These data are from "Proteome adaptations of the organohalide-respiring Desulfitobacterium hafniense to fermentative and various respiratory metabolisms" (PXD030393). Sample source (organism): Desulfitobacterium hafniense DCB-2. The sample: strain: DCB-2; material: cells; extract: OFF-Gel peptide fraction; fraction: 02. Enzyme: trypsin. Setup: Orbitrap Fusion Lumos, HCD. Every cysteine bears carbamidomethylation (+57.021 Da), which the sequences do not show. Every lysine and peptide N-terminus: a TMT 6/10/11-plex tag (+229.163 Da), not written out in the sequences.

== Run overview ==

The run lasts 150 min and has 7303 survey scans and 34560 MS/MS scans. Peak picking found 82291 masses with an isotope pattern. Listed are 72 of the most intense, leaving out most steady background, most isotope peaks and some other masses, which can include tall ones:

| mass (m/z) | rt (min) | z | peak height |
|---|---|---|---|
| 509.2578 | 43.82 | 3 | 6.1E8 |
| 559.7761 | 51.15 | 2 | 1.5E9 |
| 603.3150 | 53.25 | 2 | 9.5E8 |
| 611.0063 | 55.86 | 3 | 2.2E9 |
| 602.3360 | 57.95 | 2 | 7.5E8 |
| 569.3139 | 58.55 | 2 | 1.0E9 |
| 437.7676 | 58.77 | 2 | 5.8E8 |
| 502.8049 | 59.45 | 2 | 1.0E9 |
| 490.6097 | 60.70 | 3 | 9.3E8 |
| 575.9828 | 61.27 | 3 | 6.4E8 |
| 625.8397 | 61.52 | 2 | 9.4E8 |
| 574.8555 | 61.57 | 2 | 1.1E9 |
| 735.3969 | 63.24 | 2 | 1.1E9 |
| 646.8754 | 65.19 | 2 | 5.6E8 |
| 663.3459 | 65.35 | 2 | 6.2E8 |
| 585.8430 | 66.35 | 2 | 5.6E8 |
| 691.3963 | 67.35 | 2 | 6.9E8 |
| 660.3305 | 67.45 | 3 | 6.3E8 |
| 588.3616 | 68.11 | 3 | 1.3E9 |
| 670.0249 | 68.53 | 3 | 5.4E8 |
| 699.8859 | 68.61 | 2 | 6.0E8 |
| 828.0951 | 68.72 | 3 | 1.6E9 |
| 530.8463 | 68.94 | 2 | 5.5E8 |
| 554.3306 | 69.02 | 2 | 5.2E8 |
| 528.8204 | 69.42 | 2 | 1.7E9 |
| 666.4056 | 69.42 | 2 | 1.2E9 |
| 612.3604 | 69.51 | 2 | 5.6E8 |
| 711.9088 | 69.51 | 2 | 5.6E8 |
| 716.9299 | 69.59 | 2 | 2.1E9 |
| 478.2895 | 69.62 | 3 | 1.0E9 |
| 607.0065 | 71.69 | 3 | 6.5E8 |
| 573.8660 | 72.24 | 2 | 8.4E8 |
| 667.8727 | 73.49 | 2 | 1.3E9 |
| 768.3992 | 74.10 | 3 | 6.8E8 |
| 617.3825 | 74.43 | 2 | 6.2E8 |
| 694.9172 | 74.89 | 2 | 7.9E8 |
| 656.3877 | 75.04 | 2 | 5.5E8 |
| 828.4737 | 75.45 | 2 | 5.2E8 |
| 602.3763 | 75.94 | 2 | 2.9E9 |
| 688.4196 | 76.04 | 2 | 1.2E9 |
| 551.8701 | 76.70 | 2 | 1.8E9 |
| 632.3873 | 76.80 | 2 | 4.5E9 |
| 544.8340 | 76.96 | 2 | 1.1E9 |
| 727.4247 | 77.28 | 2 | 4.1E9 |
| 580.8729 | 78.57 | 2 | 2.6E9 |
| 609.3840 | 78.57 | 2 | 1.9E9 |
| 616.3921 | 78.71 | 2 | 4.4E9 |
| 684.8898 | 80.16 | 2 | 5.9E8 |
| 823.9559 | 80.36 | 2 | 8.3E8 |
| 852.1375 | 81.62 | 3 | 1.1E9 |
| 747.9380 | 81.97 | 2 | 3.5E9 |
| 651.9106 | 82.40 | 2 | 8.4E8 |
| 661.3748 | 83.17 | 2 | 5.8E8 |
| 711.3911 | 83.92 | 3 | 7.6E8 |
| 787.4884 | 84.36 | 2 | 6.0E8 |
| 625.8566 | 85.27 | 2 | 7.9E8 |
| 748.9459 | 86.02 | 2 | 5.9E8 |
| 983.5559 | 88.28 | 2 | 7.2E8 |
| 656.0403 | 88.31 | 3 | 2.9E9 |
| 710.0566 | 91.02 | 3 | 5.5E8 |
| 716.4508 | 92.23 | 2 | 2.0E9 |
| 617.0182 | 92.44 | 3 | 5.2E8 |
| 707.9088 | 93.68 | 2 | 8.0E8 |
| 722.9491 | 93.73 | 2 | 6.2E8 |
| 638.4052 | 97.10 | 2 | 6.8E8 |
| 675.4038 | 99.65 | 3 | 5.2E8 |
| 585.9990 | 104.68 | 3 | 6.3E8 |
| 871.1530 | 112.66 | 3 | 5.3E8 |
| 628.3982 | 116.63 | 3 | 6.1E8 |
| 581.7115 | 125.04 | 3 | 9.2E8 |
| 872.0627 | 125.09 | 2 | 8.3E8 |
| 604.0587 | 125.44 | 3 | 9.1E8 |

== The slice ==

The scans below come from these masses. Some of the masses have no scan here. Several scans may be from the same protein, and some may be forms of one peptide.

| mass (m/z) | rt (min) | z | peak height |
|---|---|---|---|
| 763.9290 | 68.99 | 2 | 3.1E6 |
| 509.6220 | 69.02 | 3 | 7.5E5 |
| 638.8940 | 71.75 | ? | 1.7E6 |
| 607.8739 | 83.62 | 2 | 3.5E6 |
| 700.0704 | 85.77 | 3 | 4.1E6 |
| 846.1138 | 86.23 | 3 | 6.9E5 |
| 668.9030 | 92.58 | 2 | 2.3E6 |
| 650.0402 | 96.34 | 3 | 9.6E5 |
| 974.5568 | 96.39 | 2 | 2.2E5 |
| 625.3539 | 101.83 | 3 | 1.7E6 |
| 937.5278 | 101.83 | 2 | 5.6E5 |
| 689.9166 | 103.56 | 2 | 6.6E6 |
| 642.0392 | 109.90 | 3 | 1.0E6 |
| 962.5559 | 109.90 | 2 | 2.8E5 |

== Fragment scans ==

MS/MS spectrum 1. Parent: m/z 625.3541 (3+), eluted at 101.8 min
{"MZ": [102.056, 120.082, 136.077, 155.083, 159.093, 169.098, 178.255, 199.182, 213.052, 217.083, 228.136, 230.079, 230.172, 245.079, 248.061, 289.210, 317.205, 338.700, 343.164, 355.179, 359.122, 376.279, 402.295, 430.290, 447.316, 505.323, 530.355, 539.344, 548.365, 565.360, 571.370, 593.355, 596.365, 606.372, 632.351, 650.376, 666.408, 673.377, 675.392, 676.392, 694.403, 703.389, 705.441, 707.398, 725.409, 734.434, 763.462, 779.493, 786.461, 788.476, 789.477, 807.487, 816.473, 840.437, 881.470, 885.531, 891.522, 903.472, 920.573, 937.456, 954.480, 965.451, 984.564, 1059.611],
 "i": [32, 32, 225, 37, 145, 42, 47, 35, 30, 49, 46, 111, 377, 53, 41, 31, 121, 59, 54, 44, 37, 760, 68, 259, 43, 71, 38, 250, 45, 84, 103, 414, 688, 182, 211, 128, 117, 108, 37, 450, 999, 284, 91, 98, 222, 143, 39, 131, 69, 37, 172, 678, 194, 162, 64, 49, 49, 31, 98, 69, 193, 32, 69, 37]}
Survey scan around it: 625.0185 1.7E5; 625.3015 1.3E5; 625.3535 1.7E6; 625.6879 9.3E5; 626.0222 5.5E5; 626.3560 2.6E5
Shortlist: {"SLYTLINDEGYK": "99%"}
From: Polypeptide-transport-associated domain protein FtsQ-type (Dhaf_4059, B8FT53)
Assigned peaks: imm(E) 102.056; imm(Y) 136.077; int DE-CO 217.083; int IN 228.136; int ND 230.079; intact tag 230.172; int DE 245.079; a1 289.210; b1 317.205; int IND 343.164; int NDE 359.122; y1 376.279; a2 402.295; b2 430.290; y2 539.344; a3 565.360; b3 593.355; y3 596.365; y9-H2O²⁺ 632.351; a4 666.408; b4-H2O 676.392; b4 694.403; y4-H2O 707.398; y4 725.409; a5 779.493; b5-H2O 789.477; b5 807.487; y5 840.437; b6 920.573; y6-NH3 937.456; y6 954.480

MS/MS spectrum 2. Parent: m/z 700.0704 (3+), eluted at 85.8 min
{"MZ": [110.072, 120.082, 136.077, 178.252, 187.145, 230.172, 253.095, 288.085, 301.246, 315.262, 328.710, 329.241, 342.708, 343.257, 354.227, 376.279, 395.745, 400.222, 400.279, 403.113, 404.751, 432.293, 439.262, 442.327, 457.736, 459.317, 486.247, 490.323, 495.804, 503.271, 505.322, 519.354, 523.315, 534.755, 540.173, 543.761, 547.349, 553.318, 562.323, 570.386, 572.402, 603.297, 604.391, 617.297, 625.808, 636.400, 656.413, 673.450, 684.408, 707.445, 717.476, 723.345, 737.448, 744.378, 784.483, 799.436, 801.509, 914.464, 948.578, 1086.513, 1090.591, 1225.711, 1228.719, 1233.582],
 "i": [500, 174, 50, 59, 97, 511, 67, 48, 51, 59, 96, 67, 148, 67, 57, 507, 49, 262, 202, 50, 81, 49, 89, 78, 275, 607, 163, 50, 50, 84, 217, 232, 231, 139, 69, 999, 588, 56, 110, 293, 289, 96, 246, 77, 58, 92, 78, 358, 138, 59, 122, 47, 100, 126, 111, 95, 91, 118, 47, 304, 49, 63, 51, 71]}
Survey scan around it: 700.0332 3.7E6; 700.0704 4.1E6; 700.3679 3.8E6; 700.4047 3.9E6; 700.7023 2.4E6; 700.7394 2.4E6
Shortlist: {"VLQHTSLDEELVEK": "99%"}
From: Stage 0 sporulation protein A homolog (Dhaf_4304, B8FUN9)
Assigned peaks: imm(H) 110.072; intact tag 230.172; a1 301.246; b1 329.241; b4²⁺ 354.227; y1 376.279; b5-H2O²⁺ 395.745; b5²⁺ 404.751; b6-H2O²⁺ 439.262; b2 442.327; b7-H2O²⁺ 495.804; y2 505.322; b8-H2O²⁺ 553.318; b8²⁺ 562.323; b3 570.386; y3 604.391; b4 707.445; y4 717.476; y7 1090.591

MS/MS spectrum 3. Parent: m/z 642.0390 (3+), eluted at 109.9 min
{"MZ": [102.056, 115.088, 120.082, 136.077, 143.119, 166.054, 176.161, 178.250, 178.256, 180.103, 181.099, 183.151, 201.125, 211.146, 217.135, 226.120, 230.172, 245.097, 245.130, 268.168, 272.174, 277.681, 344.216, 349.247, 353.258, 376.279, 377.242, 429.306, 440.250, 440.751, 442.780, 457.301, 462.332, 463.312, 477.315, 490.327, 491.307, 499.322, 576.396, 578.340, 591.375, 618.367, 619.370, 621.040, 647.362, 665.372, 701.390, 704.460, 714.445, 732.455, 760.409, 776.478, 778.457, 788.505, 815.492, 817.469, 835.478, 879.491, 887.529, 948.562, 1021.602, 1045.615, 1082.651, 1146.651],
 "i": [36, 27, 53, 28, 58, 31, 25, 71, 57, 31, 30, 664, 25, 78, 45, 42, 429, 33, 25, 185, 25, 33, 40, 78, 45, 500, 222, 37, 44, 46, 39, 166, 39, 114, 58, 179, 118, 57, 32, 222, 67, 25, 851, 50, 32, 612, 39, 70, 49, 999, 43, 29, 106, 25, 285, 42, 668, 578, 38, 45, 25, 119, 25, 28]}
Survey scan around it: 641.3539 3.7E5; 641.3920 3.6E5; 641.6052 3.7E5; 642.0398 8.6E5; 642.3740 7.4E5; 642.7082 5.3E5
Shortlist: {"FIELM(ox)PIGISSDK": "99%"}
From: GTP 3',8-cyclase (moaA, B8FNT1)
Assigned peaks: imm(E) 102.056; imm(F) 120.082; int PI-CO 183.151; int IS 201.125; int PI 211.146; intact tag 230.172; int M(ox)P 245.097; int PIG 268.168; a1 349.247; y1 376.279; b1 377.242; a2 462.332; b2 490.327; y2 491.307; y3 578.340; a3 591.375; b3 619.370; y4-H2O 647.362; y4 665.372; a4 704.460; b4-H2O 714.445; b4 732.455; y5 778.457; b5-CH4SO 815.492; y6-H2O 817.469; y6 835.478; b5 879.491; y7 948.562; y8 1045.615; b8-CH4SO 1082.651; b8 1146.651

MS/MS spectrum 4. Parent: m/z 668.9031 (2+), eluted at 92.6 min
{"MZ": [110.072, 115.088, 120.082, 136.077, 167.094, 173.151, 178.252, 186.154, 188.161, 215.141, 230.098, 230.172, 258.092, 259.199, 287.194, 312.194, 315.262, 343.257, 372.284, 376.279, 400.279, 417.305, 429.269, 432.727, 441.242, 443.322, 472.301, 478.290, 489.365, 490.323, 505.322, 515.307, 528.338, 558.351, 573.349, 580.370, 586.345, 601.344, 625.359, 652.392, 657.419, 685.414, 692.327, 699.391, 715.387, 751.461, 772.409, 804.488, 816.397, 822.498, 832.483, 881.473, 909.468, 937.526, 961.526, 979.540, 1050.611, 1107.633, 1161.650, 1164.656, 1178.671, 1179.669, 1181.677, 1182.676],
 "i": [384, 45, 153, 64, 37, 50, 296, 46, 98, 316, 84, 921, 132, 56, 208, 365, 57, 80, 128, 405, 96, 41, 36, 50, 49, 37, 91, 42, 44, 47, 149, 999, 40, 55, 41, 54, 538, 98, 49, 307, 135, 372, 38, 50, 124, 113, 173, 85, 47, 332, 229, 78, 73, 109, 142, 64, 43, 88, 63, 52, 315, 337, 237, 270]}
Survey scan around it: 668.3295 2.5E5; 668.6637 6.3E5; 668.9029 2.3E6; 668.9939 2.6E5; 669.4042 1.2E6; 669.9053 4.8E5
Shortlist: {"GLDAVFQ(deam)K": "99%"}
From: Protein-export membrane protein SecG (Dhaf_4714, B8FXV8)
Assigned peaks: imm(F) 120.082; intact tag 230.172; a1 259.199; b1 287.194; a2 372.284; y1 376.279; b2 400.279; y2 505.322; b3 515.307; a4 558.351; b4 586.345; y3 652.392; a5 657.419; b5 685.414; y4 751.461; a6 804.488; y5 822.498; b6 832.483; y6 937.526; b7 961.526; y7 1050.611

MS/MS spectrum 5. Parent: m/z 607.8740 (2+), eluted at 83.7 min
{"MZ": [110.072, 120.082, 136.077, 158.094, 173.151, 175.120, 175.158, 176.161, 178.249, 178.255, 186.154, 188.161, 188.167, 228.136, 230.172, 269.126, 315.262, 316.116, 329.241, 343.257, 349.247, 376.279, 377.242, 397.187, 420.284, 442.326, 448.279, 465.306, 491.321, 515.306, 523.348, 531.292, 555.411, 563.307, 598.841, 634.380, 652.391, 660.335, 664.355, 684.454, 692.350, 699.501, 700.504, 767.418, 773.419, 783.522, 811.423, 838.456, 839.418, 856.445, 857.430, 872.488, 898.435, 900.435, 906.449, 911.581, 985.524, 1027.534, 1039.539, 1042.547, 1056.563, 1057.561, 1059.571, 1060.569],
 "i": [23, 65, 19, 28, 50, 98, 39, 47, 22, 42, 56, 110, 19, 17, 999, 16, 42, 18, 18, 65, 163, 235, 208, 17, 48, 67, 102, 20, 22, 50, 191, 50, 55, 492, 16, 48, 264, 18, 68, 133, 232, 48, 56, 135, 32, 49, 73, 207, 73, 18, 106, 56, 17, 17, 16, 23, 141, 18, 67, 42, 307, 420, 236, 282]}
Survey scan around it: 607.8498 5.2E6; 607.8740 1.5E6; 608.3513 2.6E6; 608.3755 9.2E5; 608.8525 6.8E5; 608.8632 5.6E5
Shortlist: {"LVLEVQER": "90%"}
From: Polypeptide-transport-associated domain protein FtsQ-type (Dhaf_4059, B8FT53)
Assigned peaks: y1-NH3 158.094; y1 175.120; intact tag 230.172; a1 315.262; b1 343.257; b2 442.326; y4 531.292; b3 555.411; y5 660.335; b4 684.454; y6 773.419; b5 783.522; y7 872.488; b6 911.581

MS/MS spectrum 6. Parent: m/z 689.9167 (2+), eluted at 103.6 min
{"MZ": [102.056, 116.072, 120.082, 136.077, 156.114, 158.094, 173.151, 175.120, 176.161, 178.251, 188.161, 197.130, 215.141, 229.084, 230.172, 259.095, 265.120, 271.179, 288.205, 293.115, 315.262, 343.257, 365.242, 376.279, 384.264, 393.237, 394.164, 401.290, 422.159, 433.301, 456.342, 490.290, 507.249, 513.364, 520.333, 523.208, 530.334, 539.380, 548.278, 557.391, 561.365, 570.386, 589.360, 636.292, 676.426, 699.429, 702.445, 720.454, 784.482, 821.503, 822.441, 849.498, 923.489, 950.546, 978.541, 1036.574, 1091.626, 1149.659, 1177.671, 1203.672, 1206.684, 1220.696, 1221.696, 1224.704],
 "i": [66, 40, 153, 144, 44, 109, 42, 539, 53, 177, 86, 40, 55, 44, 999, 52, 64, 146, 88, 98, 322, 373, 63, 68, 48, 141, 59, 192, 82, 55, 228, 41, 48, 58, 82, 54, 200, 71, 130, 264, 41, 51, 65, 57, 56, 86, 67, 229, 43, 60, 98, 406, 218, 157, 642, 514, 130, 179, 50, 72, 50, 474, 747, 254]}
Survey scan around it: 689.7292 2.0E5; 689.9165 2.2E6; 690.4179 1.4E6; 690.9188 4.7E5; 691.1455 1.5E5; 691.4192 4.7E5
Shortlist: {"ILTYEEILR": "99%"}
From: GTP 3',8-cyclase (moaA, B8FNT1)
Assigned peaks: imm(E) 102.056; imm(Y) 136.077; y1-NH3 158.094; y1 175.120; int LT-H2O 197.130; int LT 215.141; intact tag 230.172; int EE 259.095; int TY 265.120; y2-NH3 271.179; y2 288.205; int YE 293.115; a1 315.262; b1 343.257; y3-NH3 384.264; int TYE 394.164; y3 401.290; int YEE 422.159; b2 456.342; int LTYE 507.249; int TYEE 523.208; y4 530.334; b3-H2O 539.380; b3 557.391; b4-H2O 702.445; b4 720.454; a5 821.503; y6 822.441; b5 849.498; y7 923.489; a6 950.546; b6 978.541; y8 1036.574; b7 1091.626

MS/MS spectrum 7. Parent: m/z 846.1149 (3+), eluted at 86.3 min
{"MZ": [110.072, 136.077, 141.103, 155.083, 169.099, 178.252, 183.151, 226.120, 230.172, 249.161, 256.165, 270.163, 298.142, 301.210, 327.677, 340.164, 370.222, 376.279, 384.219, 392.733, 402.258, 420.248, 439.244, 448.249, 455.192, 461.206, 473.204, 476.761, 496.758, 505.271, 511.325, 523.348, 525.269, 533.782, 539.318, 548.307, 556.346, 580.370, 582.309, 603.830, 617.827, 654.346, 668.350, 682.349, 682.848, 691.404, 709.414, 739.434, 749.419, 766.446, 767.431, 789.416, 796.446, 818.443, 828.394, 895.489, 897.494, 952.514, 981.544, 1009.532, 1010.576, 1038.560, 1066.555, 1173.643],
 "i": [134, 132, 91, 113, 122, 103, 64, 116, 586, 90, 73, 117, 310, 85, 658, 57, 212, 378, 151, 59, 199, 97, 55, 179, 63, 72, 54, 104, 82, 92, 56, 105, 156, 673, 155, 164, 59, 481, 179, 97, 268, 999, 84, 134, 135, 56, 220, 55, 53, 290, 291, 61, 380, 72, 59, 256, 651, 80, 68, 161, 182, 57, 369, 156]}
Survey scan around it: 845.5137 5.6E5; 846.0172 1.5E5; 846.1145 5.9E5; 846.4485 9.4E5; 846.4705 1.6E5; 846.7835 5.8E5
Shortlist: {"ATHDIQGGGPAEYITSEGFK": "99%"}
From: GTP 3',8-cyclase (moaA, B8FNT1)
Assigned peaks: imm(H) 110.072; imm(Y) 136.077; int PA-CO 141.103; int GP 155.083; int PA 169.099; int GPA 226.120; intact tag 230.172; b3²⁺ 270.163; int PAE 298.142; b1 301.210; b4²⁺ 327.677; y1 376.279; b5²⁺ 384.219; b2 402.258; b6-H2O²⁺ 439.244; b6²⁺ 448.249; int PAEY 461.206; b7²⁺ 476.761; b8-NH3²⁺ 496.758; b8²⁺ 505.271; a3 511.325; y2 523.348; b9-NH3²⁺ 525.269; b9²⁺ 533.782; b3 539.318; y3 580.370; b10²⁺ 582.309; b11²⁺ 617.827; b4 654.346; b12²⁺ 682.349; b12²⁺ M+1 682.848; y4-H2O 691.404; y4 709.414; a5 739.434; b5-H2O 749.419; b5 767.431; y5 796.446; b6 895.489; y6 897.494; b7 952.514; a8 981.544; b8 1009.532; y7 1010.576; a9 1038.560; b9 1066.555; y8 1173.643

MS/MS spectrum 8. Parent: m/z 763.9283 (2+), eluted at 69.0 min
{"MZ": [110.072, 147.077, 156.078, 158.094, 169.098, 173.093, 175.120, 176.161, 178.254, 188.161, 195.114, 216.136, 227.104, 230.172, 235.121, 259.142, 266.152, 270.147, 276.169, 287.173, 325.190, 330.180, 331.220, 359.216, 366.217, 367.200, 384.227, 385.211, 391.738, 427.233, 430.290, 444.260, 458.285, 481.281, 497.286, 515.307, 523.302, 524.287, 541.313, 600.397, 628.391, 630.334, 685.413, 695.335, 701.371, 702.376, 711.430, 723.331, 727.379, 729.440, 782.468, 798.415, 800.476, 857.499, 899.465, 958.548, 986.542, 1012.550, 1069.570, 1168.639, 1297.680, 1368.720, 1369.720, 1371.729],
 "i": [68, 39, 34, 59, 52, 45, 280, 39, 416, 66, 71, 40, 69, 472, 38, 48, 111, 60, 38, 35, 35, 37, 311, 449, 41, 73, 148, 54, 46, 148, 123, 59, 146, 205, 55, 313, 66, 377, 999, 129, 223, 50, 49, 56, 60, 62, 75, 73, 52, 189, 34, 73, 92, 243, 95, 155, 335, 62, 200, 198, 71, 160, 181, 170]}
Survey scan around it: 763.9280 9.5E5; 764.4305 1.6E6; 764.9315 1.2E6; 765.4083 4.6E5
Shortlist: {"EVGLTAGEPPATR": "99%"}
From: Peptidase C14, ICE, catalytic subunit p20, active site (Dhaf_4147, B8FTR3)
Assigned peaks: y1-NH3 158.094; int PA 169.098; int TA 173.093; y1 175.120; int PP 195.114; int EP 227.104; intact tag 230.172; y2-NH3 259.142; int PPA 266.152; int PAT 270.147; y2 276.169; y3-NH3 330.180; a1 331.220; b1 359.216; int PPAT 367.200; y4-NH3 427.233; a2 430.290; y4 444.260; b2 458.285; b3 515.307; y5-H2O 523.302; y5-NH3 524.287; y5 541.313; a4 600.397; b4 628.391; b5-H2O 711.430; y7 727.379; b5 729.440; b6-H2O 782.468; y8 798.415; b6 800.476; b7 857.499; y9 899.465; a8 958.548; b8 986.542; y10 1012.550; y11 1069.570; y12 1168.639

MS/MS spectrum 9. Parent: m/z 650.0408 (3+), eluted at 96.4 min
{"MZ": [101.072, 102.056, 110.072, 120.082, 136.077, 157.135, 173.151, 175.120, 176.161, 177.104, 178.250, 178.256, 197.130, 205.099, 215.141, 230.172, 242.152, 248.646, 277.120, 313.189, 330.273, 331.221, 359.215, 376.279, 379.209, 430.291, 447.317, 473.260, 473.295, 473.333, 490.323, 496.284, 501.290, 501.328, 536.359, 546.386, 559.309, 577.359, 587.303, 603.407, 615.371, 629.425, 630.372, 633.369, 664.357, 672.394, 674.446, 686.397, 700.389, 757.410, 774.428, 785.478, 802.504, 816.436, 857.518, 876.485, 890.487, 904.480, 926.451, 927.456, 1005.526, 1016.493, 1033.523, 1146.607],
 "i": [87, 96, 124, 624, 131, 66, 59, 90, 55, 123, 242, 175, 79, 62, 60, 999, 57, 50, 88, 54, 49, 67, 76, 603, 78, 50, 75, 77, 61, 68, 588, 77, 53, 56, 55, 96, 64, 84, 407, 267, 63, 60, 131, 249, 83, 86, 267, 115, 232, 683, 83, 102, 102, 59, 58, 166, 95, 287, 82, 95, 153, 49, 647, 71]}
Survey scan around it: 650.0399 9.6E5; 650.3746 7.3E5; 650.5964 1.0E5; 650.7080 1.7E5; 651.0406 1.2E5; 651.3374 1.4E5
Shortlist: {"ENNLGFEIQAINK": "99%"}
From: Stage 0 sporulation protein A homolog (Dhaf_4304, B8FUN9)
Assigned peaks: imm(Q) 101.072; imm(E) 102.056; imm(F) 120.082; int GF-CO 177.104; int GF 205.099; intact tag 230.172; int IQ 242.152; int FE 277.120; int IQA 313.189; a1 331.221; b1 359.215; y1 376.279; b2 473.260; y2-NH3 473.295; y2 490.323; a3 559.309; b3 587.303; y3 603.407; a4 672.394; y4 674.446; b4 700.389; b5 757.410; y5-NH3 785.478; y5 802.504; a6 876.485; b6 904.480; a7 1005.526; b7-NH3 1016.493; b7 1033.523; b8 1146.607

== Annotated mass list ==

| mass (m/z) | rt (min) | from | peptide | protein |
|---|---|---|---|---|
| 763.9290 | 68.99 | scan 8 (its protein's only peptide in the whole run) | EVGLTAGEPPATR | Peptidase C14, ICE, catalytic subunit p20, active site (B8FTR3) (rests on one peptide) |
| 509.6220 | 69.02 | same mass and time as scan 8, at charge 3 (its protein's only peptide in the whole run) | EVGLTAGEPPATR | Peptidase C14, ICE, catalytic subunit p20, active site (B8FTR3) (rests on one peptide) |
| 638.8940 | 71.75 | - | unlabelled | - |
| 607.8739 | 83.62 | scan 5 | LVLEVQER | Polypeptide-transport-associated domain protein FtsQ-type (B8FT53) |
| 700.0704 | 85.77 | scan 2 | VLQHTSLDEELVEK | Stage 0 sporulation protein A homolog (B8FUN9) |
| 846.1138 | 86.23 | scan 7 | ATHDIQGGGPAEYITSEGFK | moaA |
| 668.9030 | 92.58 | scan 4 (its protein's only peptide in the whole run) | GLDAVFQ(deam)K | Protein-export membrane protein SecG (B8FXV8) (rests on one peptide) |
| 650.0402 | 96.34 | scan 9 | ENNLGFEIQAINK | Stage 0 sporulation protein A homolog (B8FUN9) |
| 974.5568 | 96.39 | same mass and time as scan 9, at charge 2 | ENNLGFEIQAINK | Stage 0 sporulation protein A homolog (B8FUN9) |
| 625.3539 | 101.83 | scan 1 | SLYTLINDEGYK | Polypeptide-transport-associated domain protein FtsQ-type (B8FT53) |
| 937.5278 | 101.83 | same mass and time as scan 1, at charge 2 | SLYTLINDEGYK | Polypeptide-transport-associated domain protein FtsQ-type (B8FT53) |
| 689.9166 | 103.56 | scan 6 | ILTYEEILR | moaA |
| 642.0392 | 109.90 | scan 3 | FIELM(ox)PIGISSDK | moaA |
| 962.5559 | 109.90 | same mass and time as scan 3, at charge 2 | FIELM(ox)PIGISSDK | moaA |

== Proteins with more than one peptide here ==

- Scans 1 and 5: 2 peptides of Polypeptide-transport-associated domain protein FtsQ-type (Dhaf_4059, B8FT53). These scans cover residues 94-101 and 210-221 of its 241 residues.
- Scans 2 and 9: 2 peptides of Stage 0 sporulation protein A homolog (Dhaf_4304, B8FUN9). These scans cover residues 208-220 and 307-320 of its 349 residues.
- Scans 3, 6 and 7: 3 peptides of GTP 3',8-cyclase (moaA, B8FNT1). These scans cover residues 41-49, 185-197 and 218-237 of its 323 residues.